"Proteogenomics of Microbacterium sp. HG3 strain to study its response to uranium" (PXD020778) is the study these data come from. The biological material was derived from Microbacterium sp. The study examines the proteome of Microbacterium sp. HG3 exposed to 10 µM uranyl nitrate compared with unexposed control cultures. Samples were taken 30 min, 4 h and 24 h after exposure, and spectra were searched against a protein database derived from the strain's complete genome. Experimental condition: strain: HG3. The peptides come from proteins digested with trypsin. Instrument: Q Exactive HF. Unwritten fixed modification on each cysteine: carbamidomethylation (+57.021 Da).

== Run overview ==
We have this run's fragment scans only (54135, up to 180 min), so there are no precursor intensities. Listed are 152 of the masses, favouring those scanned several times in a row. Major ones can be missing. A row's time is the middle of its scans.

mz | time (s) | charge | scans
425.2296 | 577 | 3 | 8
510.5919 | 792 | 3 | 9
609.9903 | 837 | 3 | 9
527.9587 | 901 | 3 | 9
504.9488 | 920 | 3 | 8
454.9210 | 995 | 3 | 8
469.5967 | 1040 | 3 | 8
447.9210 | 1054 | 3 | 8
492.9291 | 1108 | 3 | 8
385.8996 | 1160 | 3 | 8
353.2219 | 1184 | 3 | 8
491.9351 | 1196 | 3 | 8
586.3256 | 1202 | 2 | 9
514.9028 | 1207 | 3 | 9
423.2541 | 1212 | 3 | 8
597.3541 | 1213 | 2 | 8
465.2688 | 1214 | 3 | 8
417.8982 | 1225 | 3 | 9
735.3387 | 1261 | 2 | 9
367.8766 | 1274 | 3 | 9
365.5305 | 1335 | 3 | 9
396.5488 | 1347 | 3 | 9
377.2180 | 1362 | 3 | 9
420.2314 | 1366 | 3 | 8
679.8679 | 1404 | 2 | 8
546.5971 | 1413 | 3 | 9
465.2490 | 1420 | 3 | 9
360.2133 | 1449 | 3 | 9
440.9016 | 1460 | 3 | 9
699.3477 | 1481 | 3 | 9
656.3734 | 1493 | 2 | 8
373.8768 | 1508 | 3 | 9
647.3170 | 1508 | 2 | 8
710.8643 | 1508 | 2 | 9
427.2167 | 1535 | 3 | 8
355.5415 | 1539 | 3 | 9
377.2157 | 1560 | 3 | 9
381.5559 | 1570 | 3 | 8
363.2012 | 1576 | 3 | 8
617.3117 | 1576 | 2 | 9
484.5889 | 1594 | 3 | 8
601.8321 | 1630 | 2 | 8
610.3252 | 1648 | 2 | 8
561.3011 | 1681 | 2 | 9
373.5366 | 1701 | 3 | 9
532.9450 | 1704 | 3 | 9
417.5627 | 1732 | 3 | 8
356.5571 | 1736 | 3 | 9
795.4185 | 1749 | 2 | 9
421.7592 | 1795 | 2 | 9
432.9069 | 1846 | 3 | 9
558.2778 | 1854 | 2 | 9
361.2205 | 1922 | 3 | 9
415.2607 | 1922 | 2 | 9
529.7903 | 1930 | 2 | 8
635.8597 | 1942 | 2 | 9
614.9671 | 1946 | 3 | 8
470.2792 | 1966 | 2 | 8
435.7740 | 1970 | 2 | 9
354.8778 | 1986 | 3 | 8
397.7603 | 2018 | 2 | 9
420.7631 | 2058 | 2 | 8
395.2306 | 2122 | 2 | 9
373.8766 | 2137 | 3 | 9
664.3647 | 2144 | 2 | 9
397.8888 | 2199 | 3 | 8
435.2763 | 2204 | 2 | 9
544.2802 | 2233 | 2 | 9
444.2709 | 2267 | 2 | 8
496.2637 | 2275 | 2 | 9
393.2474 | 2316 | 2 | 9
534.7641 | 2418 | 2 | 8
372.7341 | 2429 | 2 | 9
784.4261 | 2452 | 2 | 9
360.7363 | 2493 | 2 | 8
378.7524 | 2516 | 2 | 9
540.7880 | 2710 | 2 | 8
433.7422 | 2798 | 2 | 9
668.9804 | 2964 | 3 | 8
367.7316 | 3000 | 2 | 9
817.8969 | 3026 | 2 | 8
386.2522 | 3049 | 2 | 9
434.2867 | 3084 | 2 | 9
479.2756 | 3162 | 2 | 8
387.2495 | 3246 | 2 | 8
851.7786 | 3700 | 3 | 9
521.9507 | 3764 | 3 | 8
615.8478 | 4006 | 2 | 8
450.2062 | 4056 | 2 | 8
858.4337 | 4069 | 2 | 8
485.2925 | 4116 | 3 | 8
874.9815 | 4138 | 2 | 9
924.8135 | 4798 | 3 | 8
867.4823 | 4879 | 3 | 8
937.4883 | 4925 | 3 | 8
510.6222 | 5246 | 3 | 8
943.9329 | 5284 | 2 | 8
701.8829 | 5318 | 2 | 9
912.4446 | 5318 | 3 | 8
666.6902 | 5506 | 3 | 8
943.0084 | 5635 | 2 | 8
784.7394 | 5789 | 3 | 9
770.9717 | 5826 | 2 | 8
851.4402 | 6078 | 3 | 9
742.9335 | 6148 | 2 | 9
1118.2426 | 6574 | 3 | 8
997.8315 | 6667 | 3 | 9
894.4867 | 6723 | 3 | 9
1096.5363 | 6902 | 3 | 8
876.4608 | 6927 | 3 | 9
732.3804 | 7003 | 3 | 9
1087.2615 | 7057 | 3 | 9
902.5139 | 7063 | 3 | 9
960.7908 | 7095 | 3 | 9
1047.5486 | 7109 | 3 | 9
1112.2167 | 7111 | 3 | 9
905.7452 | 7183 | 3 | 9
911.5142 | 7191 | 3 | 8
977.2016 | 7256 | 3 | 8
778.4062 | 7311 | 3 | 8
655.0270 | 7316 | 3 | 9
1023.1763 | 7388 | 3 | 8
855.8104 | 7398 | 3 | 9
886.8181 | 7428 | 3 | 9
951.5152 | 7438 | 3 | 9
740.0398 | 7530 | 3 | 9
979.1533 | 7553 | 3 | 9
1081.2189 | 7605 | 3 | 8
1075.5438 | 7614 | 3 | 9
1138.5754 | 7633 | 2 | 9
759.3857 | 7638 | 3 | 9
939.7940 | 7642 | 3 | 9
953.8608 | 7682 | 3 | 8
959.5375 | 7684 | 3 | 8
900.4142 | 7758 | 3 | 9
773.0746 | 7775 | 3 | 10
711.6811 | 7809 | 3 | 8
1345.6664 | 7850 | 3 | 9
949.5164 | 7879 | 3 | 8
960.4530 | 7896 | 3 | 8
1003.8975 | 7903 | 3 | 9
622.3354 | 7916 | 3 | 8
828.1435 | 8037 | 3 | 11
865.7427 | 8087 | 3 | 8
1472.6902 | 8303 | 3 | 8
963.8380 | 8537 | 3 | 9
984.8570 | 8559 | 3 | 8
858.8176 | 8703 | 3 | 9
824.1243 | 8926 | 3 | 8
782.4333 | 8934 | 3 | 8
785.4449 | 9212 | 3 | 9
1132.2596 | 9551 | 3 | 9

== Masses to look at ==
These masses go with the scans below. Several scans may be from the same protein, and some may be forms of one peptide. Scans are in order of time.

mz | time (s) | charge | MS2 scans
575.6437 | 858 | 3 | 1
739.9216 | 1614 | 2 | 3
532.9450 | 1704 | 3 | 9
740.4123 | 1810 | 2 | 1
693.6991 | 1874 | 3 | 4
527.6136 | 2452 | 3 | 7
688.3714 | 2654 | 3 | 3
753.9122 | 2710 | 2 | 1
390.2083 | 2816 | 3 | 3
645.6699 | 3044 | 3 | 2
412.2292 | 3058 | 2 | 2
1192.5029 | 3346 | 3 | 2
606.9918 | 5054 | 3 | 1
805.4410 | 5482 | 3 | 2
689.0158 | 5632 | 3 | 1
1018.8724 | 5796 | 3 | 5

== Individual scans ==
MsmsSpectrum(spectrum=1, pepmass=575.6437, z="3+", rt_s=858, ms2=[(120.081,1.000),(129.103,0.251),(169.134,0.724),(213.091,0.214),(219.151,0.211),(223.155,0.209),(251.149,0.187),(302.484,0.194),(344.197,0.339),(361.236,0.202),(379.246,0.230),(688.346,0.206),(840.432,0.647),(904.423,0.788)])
Proposed sequence: KHIPVFVSETM[Oxidation]VGHK
P(correct): 60%
Not ruled out: none
Fragment annotation: 120.081 (immonium F); 129.103 (y(1)-H2O); 223.155 (int HI-CO); 251.149 (int HI); 344.197 (int PVF); 361.236 (b(3)-H2O); 379.246 (b(3)); 688.346 (y(6)); 904.423 (y(8))

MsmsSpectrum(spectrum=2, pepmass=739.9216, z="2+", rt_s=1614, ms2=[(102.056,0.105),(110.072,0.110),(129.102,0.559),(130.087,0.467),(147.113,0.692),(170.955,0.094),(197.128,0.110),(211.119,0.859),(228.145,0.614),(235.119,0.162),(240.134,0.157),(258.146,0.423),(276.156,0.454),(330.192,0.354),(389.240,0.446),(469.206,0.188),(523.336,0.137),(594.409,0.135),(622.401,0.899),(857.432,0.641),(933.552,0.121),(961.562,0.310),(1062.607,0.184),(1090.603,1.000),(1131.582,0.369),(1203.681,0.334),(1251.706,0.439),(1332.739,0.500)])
Proposed sequence: ARPVVVPNGAELEK
P(correct): 99%
Not ruled out: none
Fragment annotation: 102.056 (immonium E); 129.102 (y(1)-H2O); 130.087 (y(1)-NH3); 147.113 (y(1)); 197.128 (int PV); 211.119 (b(2)-NH3); 228.145 (b(2)); 258.146 (y(2)-H2O); 276.156 (y(2)); 389.240 (y(3)); 469.206 (int PNGAE); 523.336 (b(5)); 594.409 (a(6)); 622.401 (b(6)); 857.432 (y(8)); 961.562 (b(10)); 1062.607 (a(11)); 1090.603 (b(11)); 1203.681 (b(12)); 1251.706 (y(12)); 1332.739 (b(13))

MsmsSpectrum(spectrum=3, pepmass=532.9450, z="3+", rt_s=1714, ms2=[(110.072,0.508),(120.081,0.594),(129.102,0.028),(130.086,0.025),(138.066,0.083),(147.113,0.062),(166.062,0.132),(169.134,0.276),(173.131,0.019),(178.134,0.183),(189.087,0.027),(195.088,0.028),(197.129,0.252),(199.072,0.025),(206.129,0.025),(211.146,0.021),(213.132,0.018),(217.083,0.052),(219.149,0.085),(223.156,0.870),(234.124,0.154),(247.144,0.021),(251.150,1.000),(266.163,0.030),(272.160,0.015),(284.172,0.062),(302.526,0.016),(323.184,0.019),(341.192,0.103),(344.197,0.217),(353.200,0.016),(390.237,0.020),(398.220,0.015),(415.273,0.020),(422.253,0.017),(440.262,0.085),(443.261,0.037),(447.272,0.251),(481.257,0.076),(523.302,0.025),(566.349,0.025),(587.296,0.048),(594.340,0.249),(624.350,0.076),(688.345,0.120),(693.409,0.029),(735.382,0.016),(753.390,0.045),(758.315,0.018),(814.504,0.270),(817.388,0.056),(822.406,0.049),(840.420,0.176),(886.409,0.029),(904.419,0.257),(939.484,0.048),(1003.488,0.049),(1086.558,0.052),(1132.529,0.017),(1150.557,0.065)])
Proposed sequence: HIPVFVSETM[Oxidation]VGHK
P(correct): 99%
Not ruled out: none
Fragment annotation: 110.072 (immonium H); 120.081 (immonium F); 129.102 (y(1)-H2O); 130.086 (y(1)-NH3); 147.113 (y(1)); 169.134 (int PV-CO); 189.087 (int SE-CO); 195.088 (int GH); 197.129 (int PV); 199.072 (int SE-H2O); 211.146 (int IP); 217.083 (int SE); 219.149 (int VF-CO); 223.156 (a(2)); 247.144 (int VF); 251.150 (b(2)); 266.163 (y(2)-H2O); 284.172 (y(2)); 323.184 (y(3)-H2O); 341.192 (y(3)); 344.197 (int PVF); 422.253 (y(4)-H2O); 440.262 (y(4)); 447.272 (b(4)); 523.302 (y(5)-CH4SO); 566.349 (a(5)); 587.296 (y(5)); 594.340 (b(5)); 624.350 (y(6)-CH4SO); 688.345 (y(6)); 693.409 (b(6)); 753.390 (y(7)-CH4SO); 817.388 (y(7)); 840.420 (y(8)-CH4SO); 886.409 (y(8)-H2O); 904.419 (y(8)); 939.484 (y(9)-CH4SO); 1003.488 (y(9)); 1086.558 (y(10)-CH4SO); 1150.557 (y(10))

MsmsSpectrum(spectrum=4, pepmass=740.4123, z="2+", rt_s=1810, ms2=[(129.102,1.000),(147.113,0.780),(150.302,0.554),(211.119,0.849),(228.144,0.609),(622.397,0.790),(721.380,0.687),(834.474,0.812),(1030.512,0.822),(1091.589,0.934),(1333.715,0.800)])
Compared with scan 2, the neutral mass is about 0.98 Da heavier. Recurring here: scan 2's b(2), b(6) and y(1). Moved by the same mass: that scan's b(11) to 1091.589, b(13) to 1333.715.
Proposed sequence: ARPVVVPN[Deamidated]GAELEK
P(correct): 90%
Not ruled out: none
Fragment annotation: 129.102 (y(1)-H2O); 147.113 (y(1)); 211.119 (b(2)-NH3); 228.144 (b(2)); 622.397 (b(6)); 834.474 (b(8)); 1091.589 (b(11)); 1333.715 (b(13))

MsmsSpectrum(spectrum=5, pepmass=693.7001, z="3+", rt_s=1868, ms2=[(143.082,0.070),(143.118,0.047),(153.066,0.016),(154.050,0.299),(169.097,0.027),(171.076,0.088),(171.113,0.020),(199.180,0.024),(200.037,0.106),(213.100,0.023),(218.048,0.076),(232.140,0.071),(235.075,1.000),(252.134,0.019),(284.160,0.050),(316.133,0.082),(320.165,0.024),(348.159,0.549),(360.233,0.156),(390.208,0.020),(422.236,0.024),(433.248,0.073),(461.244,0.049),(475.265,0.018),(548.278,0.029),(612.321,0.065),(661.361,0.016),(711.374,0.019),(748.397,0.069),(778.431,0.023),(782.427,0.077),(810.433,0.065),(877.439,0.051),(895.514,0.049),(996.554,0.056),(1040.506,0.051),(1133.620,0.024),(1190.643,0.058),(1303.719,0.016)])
Proposed sequence: SM[Oxidation]IIPAM[Oxidation]LGHTIAVHDGRK
P(correct): 99%
Not ruled out: none
Fragment annotation: 143.118 (int LG-CO); 169.097 (int PA); 171.076 (b(2)-CH4SO); 171.113 (int LG); 235.075 (b(2)); 284.160 (b(3)-CH4SO); 316.133 (int PAM[Oxidation]); 320.165 (a(3)); 348.159 (b(3)); 360.233 (y(3)); 433.248 (a(4)); 461.244 (b(4)); 475.265 (y(4)); 612.321 (y(5)); 782.427 (y(7)); 895.514 (y(8)); 996.554 (y(9)); 1133.620 (y(10)); 1190.643 (y(11)); 1303.719 (y(12))

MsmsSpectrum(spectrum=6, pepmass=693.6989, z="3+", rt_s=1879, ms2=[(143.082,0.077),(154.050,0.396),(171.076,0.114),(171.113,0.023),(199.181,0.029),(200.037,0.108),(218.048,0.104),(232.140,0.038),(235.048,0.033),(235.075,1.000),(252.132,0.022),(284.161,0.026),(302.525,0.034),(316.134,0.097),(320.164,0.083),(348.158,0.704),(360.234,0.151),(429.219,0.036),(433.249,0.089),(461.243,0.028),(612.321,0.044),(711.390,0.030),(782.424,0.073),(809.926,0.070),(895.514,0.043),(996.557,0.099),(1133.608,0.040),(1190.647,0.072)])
Same precursor as scan 5 and at about the same time. Shared peaks include scan 5's b(4), y(3), y(5), y(7), y(8), y(9), y(10) and y(11).
Proposed sequence: SM[Oxidation]IIPAM[Oxidation]LGHTIAVHDGRK
P(correct): 99%
Not ruled out: none
Fragment annotation: 171.076 (b(2)-CH4SO); 171.113 (int LG); 235.075 (b(2)); 284.161 (b(3)-CH4SO); 316.134 (int PAM[Oxidation]); 320.164 (a(3)); 348.158 (b(3)); 360.234 (y(3)); 429.219 (int IPAM[Oxidation]); 433.249 (a(4)); 461.243 (b(4)); 612.321 (y(5)); 711.390 (y(6)); 782.424 (y(7)); 809.926 (y(15)++); 895.514 (y(8)); 996.557 (y(9)); 1133.608 (y(10)); 1190.647 (y(11))

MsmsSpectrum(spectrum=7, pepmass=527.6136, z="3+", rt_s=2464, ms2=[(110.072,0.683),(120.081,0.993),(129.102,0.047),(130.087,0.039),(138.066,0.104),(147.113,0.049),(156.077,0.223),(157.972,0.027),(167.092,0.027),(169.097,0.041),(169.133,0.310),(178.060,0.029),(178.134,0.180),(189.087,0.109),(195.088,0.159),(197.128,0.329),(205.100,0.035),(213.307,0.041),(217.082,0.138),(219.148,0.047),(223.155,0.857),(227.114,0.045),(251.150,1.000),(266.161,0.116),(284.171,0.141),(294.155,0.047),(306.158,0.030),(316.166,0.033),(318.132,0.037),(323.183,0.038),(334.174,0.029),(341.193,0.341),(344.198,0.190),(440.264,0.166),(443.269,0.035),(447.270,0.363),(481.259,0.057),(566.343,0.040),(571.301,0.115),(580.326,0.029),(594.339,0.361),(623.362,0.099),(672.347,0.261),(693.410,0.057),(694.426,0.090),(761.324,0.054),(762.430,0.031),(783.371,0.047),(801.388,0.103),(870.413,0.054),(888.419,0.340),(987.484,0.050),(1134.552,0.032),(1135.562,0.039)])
Relative to scan 3, this peptide measures about 15.99 Da lighter. Shared peaks include that scan's b(2), b(4), b(5), b(6), y(1), y(2), y(3) and y(4). Moved by the same mass: scan 3's y(5) to 571.301, y(6) to 672.347, y(7) to 801.388, y(8) to 888.419, y(9) to 987.484.
Proposed sequence: HIPVFVSETMVGHK
P(correct): 99%
Not ruled out: none
Fragment annotation: 110.072 (immonium H); 120.081 (immonium F); 129.102 (y(1)-H2O); 130.087 (y(1)-NH3); 147.113 (y(1)); 167.092 (int GH-CO); 169.133 (int PV-CO); 189.087 (int SE-CO); 195.088 (int GH); 197.128 (int PV); 217.082 (int SE); 223.155 (a(2)); 251.150 (b(2)); 266.161 (y(2)-H2O); 284.171 (y(2)); 294.155 (int VGH); 316.166 (int FVS-H2O); 323.183 (y(3)-H2O); 334.174 (int FVS); 341.193 (y(3)); 344.198 (int PVF); 440.264 (y(4)); 447.270 (b(4)); 566.343 (a(5)); 571.301 (y(5)); 594.339 (b(5)); 672.347 (y(6)); 693.410 (b(6)); 762.430 (b(7)-H2O); 783.371 (y(7)-H2O); 801.388 (y(7)); 870.413 (y(8)-H2O); 888.419 (y(8)); 987.484 (y(9)); 1134.552 (y(10)); 1135.562 (y(10) isotope)

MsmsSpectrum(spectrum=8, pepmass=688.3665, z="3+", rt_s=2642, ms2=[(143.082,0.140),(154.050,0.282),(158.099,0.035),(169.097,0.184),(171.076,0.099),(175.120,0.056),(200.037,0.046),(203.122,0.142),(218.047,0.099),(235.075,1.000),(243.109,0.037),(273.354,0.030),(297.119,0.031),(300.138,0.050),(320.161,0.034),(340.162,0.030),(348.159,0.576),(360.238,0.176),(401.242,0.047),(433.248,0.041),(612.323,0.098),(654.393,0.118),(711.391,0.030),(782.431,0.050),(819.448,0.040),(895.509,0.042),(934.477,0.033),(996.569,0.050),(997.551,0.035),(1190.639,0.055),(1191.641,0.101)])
Relative to scan 6, the neutral mass is about 16.00 Da lighter. Recurring here: that scan's b(3), y(3), y(5), y(6), y(7), y(8), y(9) and y(11).
Proposed sequence: SM[Oxidation]IIPAMLGHTIAVHDGRK
P(correct): 99%
Not ruled out: none
Fragment annotation: 169.097 (int PA); 171.076 (b(2)-CH4SO); 235.075 (b(2)); 300.138 (int PAM); 320.161 (a(3)); 348.159 (b(3)); 360.238 (y(3)); 612.323 (y(5)); 711.391 (y(6)); 782.431 (y(7)); 895.509 (y(8)); 996.569 (y(9)); 1190.639 (y(11))

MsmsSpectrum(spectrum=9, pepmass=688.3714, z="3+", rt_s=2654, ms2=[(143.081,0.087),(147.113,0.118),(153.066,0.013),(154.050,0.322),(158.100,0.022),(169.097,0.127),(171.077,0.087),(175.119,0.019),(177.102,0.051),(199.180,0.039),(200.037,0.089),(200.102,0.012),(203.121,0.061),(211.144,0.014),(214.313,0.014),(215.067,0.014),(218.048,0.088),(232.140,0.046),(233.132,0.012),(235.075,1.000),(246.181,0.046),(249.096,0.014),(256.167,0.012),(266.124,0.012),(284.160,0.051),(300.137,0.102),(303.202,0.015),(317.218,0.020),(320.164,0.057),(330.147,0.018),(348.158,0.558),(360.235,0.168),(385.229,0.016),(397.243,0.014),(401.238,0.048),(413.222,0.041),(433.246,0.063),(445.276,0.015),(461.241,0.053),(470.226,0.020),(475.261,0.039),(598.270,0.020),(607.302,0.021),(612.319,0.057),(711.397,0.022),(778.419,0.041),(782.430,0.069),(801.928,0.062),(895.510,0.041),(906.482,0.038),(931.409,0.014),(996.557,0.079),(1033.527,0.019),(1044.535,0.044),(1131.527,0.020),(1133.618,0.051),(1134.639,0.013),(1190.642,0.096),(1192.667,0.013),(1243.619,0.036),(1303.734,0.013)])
The same precursor as scan 8 and at about the same time. The peaks in common include scan 8's b(3), y(3), y(5), y(6), y(7), y(8), y(9) and y(11).
Proposed sequence: SM[Oxidation]IIPAMLGHTIAVHDGRK
P(correct): 99%
Not ruled out: none
Fragment annotation: 147.113 (y(1)); 169.097 (int PA); 171.077 (b(2)-CH4SO); 211.144 (int IP); 235.075 (b(2)); 284.160 (b(3)-CH4SO); 300.137 (int PAM); 320.164 (a(3)); 330.147 (b(3)-H2O); 348.158 (b(3)); 360.235 (y(3)); 397.243 (b(4)-CH4SO); 413.222 (int IPAM); 433.246 (a(4)); 461.241 (b(4)); 475.261 (y(4)); 607.302 (int PAMLGH); 612.319 (y(5)); 711.397 (y(6)); 782.430 (y(7)); 801.928 (y(15)++); 895.510 (y(8)); 996.557 (y(9)); 1133.618 (y(10)); 1190.642 (y(11)); 1303.734 (y(12))
Further peaks fit a co-eluting peptide: GFQHQFWQAVK, 2+, precursor 688.35. Ions: 246.181 (y(2)); 317.218 (y(3)); 445.276 (y(4)); 598.270 (b(5)); 778.419 (y(6)); 906.482 (y(7))

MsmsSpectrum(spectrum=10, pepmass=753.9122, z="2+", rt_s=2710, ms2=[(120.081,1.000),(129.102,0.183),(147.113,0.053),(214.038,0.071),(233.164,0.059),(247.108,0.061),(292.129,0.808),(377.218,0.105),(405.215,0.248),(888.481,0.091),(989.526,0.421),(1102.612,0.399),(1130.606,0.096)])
Proposed sequence: SGFILTNDAELAKK
P(correct): 90%
Not ruled out: none
Fragment annotation: 120.081 (immonium F); 129.102 (y(1)-H2O); 147.113 (y(1)); 292.129 (b(3)); 377.218 (a(4)); 405.215 (b(4)); 888.481 (y(8)); 989.526 (y(9)); 1102.612 (y(10))

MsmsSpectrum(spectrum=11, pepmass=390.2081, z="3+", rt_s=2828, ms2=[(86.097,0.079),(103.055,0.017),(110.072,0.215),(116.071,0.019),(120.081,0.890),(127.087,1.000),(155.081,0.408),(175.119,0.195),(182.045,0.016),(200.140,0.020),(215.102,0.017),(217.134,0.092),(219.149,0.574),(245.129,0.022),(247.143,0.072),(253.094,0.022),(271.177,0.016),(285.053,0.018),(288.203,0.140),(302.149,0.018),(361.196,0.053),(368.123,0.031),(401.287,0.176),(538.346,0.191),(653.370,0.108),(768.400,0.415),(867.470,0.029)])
Proposed sequence: GPFVDDHLLR
P(correct): 99%
Not ruled out: none
Fragment annotation: 86.097 (immonium L/I); 110.072 (immonium H); 120.081 (immonium F); 127.087 (a(2)); 155.081 (b(2)); 175.119 (y(1)); 215.102 (int VD); 217.134 (int PF-CO); 219.149 (int FV-CO); 245.129 (int PF); 247.143 (int FV); 253.094 (int DH); 271.177 (y(2)-NH3); 288.203 (y(2)); 302.149 (b(3)); 368.123 (int DDH); 401.287 (y(3)); 538.346 (y(4)); 653.370 (y(5)); 768.400 (y(6)); 867.470 (y(7))

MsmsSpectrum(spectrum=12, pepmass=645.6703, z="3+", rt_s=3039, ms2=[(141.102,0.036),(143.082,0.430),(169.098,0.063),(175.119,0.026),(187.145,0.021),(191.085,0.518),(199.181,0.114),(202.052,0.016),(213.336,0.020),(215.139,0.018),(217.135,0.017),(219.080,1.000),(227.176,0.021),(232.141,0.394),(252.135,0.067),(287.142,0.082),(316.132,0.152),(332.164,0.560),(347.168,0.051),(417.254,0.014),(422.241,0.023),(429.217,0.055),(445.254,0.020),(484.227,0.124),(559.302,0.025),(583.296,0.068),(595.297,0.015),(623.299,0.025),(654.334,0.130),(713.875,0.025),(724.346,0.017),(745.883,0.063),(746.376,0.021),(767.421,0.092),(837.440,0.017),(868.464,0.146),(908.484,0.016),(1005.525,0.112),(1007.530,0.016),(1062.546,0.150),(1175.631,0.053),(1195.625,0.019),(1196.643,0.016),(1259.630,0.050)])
Compared with scan 8, this peptide measures about 128.09 Da lighter. Moved by the same mass: scan 8's y(5) to 484.227 (y(4) here), y(6) to 583.296 (y(5) here), y(7) to 654.334 (y(6) here), y(8) to 767.421 (y(7) here), y(9) to 868.464 (y(8) here).
Proposed sequence: SMIIPAM[Oxidation]LGHTIAVHDGR
P(correct): 99%
Not ruled out: none
Fragment annotation: 141.102 (int PA-CO); 169.098 (int PA); 175.119 (y(1)); 187.145 (int TI-CO); 191.085 (a(2)); 199.181 (int II-CO); 215.139 (int TI); 219.080 (b(2)); 227.176 (int II); 232.141 (y(2)); 316.132 (int PAM[Oxidation]); 332.164 (b(3)); 347.168 (y(3)); 417.254 (a(4)); 429.217 (int IPAM[Oxidation]); 445.254 (b(4)); 484.227 (y(4)); 583.296 (y(5)); 623.299 (int PAM[Oxidation]LGH); 654.334 (y(6)); 745.883 (y(14)++); 767.421 (y(7)); 868.464 (y(8)); 1005.525 (y(9)); 1062.546 (y(10)); 1175.631 (y(11))

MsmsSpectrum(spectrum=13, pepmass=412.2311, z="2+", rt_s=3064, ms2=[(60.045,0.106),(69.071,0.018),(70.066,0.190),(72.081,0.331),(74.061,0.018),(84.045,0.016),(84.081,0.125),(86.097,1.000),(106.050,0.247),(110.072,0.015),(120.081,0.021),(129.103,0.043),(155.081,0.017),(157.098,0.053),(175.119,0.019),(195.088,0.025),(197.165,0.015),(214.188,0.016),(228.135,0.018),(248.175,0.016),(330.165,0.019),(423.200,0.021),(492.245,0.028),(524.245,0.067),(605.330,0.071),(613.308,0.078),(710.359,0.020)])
Proposed sequence: KFTDLIS
P(correct): 95%
Not ruled out: none
Fragment annotation: 60.045 (immonium S); 74.061 (immonium T); 84.081 (immonium K-NH3); 86.097 (immonium L/I); 106.050 (y(1)); 120.081 (immonium F); 248.175 (a(2)); 330.165 (int TDL); 492.245 (b(4)); 605.330 (b(5))

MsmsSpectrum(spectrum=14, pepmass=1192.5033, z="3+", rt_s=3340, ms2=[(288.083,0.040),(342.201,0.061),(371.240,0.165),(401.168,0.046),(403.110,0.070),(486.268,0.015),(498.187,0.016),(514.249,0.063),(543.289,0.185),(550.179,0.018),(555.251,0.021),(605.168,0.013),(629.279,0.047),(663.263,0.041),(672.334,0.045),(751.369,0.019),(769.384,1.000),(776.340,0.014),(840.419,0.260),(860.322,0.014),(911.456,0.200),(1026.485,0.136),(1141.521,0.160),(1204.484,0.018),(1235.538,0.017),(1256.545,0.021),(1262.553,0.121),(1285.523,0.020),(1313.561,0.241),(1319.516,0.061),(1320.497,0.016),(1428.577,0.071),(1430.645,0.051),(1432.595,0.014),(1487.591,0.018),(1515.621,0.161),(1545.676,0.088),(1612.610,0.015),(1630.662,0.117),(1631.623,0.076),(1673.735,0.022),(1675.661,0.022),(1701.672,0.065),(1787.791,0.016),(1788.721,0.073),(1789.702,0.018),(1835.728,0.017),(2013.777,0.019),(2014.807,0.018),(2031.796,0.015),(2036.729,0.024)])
Proposed sequence: LLDGDDFSQDRPADQNSADSDGDDDAAPEGDRPV
P(correct): 99%
Not ruled out: none
Fragment annotation: 288.083 (int DGD); 342.201 (b(3)); 371.240 (y(3)); 401.168 (int LDGD); 403.110 (int DGDD); 486.268 (y(4)); 514.249 (b(5)); 543.289 (y(5)); 555.251 (int PEGDR); 629.279 (b(6)); 672.334 (y(6)); 751.369 (y(7)-H2O); 769.384 (y(7)); 776.340 (b(7)); 840.419 (y(8)); 911.456 (y(9)); 1026.485 (y(10)); 1141.521 (y(11)); 1235.538 (y(24)++); 1256.545 (y(12)); 1262.553 (b(11)); 1313.561 (y(13)); 1428.577 (y(14)); 1430.645 (b(13)); 1515.621 (y(15)); 1545.676 (b(14)); 1612.610 (y(16)-H2O); 1630.662 (y(16)); 1673.735 (b(15)); 1701.672 (y(17)); 1787.791 (b(16)); 1788.721 (y(18)); 2013.777 (y(20)-NH3)

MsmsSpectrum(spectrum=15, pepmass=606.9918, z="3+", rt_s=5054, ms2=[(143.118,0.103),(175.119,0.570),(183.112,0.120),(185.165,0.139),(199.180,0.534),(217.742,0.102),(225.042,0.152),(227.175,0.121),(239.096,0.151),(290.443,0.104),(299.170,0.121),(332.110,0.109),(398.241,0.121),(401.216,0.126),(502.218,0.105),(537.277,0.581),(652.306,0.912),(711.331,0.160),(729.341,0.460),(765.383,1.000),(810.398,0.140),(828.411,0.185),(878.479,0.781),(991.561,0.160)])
Proposed sequence: QVAVSEDVILIDQYAR
P(correct): 99%
Not ruled out: none
Fragment annotation: 175.119 (y(1)); 199.180 (int IL-CO); 227.175 (int IL); 299.170 (b(3)); 332.110 (int SED); 398.241 (b(4)); 537.277 (y(4)); 652.306 (y(5)); 711.331 (b(7)-H2O); 729.341 (b(7)); 765.383 (y(6)); 810.398 (b(8)-H2O); 828.411 (b(8)); 878.479 (y(7)); 991.561 (y(8))

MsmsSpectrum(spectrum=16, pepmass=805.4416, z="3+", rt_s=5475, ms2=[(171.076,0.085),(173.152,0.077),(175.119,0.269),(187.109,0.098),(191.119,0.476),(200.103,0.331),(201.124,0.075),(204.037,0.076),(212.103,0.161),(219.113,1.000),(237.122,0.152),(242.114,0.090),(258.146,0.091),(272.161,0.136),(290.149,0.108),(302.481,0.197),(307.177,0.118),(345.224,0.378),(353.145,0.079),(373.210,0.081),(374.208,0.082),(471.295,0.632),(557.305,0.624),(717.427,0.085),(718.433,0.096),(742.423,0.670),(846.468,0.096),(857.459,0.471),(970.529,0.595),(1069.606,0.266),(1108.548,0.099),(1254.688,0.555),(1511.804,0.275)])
Proposed sequence: FAAQTSAILGSIGQVIDGKPDAVR
P(correct): 90%
Not ruled out: none
Fragment annotation: 175.119 (y(1)); 191.119 (a(2)); 200.103 (int AQ); 201.124 (int SI); 219.113 (b(2)); 258.146 (int LGS); 272.161 (int SAI); 290.149 (b(3)); 345.224 (y(3)); 373.210 (int TSAI); 557.305 (y(5)); 742.423 (y(7)); 857.459 (y(8)); 970.529 (y(9)); 1069.606 (y(10)); 1254.688 (y(12)); 1511.804 (y(15))

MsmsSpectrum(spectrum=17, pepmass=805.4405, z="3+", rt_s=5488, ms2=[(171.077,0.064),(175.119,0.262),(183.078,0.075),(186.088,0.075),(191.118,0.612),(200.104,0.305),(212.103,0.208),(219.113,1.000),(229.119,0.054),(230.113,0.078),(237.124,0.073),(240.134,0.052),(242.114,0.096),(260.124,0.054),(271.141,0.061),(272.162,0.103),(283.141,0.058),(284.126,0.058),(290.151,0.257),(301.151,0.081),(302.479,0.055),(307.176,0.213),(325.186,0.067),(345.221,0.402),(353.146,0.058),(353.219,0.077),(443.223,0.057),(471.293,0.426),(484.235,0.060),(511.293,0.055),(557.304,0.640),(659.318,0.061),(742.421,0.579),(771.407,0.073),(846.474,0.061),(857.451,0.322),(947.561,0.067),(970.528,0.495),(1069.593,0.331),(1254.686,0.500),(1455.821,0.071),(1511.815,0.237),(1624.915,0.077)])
The same precursor as scan 16 and at about the same time. Recurring here: scan 16's y(3), y(5), y(7), y(8), y(9), y(10), y(12) and y(15).
Proposed sequence: FAAQTSAILGSIGQVIDGKPDAVR
P(correct): 99%
Not ruled out: none
Fragment annotation: 175.119 (y(1)); 186.088 (int GQ); 191.118 (a(2)); 200.104 (int AQ); 212.103 (int QT-H2O); 219.113 (b(2)); 229.119 (int ID); 230.113 (int QT); 242.114 (int TSA-H2O); 260.124 (int TSA); 271.141 (int AAQ); 272.162 (int SAI); 283.141 (int AQT-H2O); 284.126 (int PDA); 290.151 (b(3)); 301.151 (int AQT); 345.221 (y(3)); 443.223 (y(4)-NH3); 557.304 (y(5)); 659.318 (b(7)-H2O); 742.421 (y(7)); 857.451 (y(8)); 970.528 (y(9)); 1069.593 (y(10)); 1254.686 (y(12)); 1511.815 (y(15)); 1624.915 (y(16))

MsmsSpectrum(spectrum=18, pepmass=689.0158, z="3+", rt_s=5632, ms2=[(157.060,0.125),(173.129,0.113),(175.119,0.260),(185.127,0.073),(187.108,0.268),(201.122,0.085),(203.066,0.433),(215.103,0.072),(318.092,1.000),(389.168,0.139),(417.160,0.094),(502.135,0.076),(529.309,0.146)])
Proposed sequence: SDDVLAGFAEFDLRPGSIR
P(correct): 90%
Not ruled out: none
Fragment annotation: 173.129 (int SI-CO); 175.119 (y(1)); 185.127 (int LA); 187.108 (int DV-CO); 201.122 (int SI); 203.066 (b(2)); 215.103 (int DV); 318.092 (b(3)); 389.168 (a(4)); 417.160 (b(4)); 529.309 (y(5))

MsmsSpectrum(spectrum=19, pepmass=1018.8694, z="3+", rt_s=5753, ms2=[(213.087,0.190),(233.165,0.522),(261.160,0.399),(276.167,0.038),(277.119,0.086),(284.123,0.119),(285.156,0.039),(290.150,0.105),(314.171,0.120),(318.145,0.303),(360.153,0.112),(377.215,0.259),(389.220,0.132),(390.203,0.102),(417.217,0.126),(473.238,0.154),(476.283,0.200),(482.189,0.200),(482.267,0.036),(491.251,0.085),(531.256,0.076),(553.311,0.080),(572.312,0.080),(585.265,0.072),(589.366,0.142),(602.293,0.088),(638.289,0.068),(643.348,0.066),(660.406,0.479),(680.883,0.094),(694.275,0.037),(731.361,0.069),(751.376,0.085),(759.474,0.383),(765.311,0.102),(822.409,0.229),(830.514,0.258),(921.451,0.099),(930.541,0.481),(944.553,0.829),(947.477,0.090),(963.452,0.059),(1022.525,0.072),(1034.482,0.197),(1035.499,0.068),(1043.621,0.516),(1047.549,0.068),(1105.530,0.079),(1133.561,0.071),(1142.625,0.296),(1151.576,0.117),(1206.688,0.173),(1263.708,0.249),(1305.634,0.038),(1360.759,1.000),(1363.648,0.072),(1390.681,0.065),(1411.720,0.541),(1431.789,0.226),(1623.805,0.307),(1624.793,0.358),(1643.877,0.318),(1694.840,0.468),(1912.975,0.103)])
Proposed sequence: LFETVALRPDGPDPDAPGYVNAVALVTTR
P(correct): 99%
Not ruled out: none
Fragment annotation: 213.087 (int PD); 233.165 (a(2)); 261.160 (b(2)); 276.167 (y(2)); 277.119 (int FE); 284.123 (int PDA); 285.156 (int VNA); 318.145 (int PGY); 377.215 (y(3)); 390.203 (b(3)); 417.217 (int PGYV); 473.238 (b(4)-H2O); 476.283 (y(4)); 482.189 (int PDGPD); 491.251 (b(4)); 531.256 (int PGYVN); 572.312 (b(5)-H2O); 589.366 (y(5)); 602.293 (int PGYVNA); 643.348 (b(6)-H2O); 660.406 (y(6)); 680.883 (y(13)++); 759.474 (y(7)); 830.514 (y(8)); 930.541 (b(8)); 944.553 (y(9)); 1043.621 (y(10)); 1142.625 (b(10)); 1206.688 (y(11)); 1263.708 (y(12)); 1360.759 (y(13)); 1411.720 (b(13)); 1431.789 (y(14)); 1623.805 (b(15)); 1643.877 (y(16)); 1694.840 (b(16)); 1912.975 (y(19))

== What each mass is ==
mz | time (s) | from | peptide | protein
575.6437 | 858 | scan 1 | KHIPVFVSETM[Oxidation]VGHK (uncertain) | rpsS, if the peptide is right
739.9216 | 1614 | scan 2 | ARPVVVPNGAELEK | -
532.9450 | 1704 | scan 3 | HIPVFVSETM[Oxidation]VGHK | rpsS
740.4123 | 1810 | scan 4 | ARPVVVPN[Deamidated]GAELEK | -
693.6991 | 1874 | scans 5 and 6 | SM[Oxidation]IIPAM[Oxidation]LGHTIAVHDGRK | rpsS
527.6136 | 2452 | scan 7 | HIPVFVSETMVGHK | rpsS
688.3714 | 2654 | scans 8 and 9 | SM[Oxidation]IIPAMLGHTIAVHDGRK | rpsS
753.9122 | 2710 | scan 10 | SGFILTNDAELAKK | -
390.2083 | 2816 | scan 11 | GPFVDDHLLR | rpsS
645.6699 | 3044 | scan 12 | SMIIPAM[Oxidation]LGHTIAVHDGR | rpsS
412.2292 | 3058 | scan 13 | KFTDLIS | DsbA family protein (A0ACD4B497)
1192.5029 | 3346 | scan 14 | LLDGDDFSQDRPADQNSADSDGDDDAAPEGDRPV | -
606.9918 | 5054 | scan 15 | QVAVSEDVILIDQYAR | -
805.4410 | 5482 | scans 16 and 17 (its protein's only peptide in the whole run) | FAAQTSAILGSIGQVIDGKPDAVR | MoxR family ATPase (A0AAJ5SFS6) (rests on one peptide)
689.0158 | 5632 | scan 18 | SDDVLAGFAEFDLRPGSIR | -
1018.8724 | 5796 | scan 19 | LFETVALRPDGPDPDAPGYVNAVALVTTR | -

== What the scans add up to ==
- Scans 3, 5, 6, 7, 8, 9, 11 and 12: 4 peptides of 30S ribosomal protein S19 (rpsS, A0ACD4B4A0, Microbacterium maritypicum). These scans cover residues 8-17 and 38-70 of its 93 residues. Scan 1 may belong here too.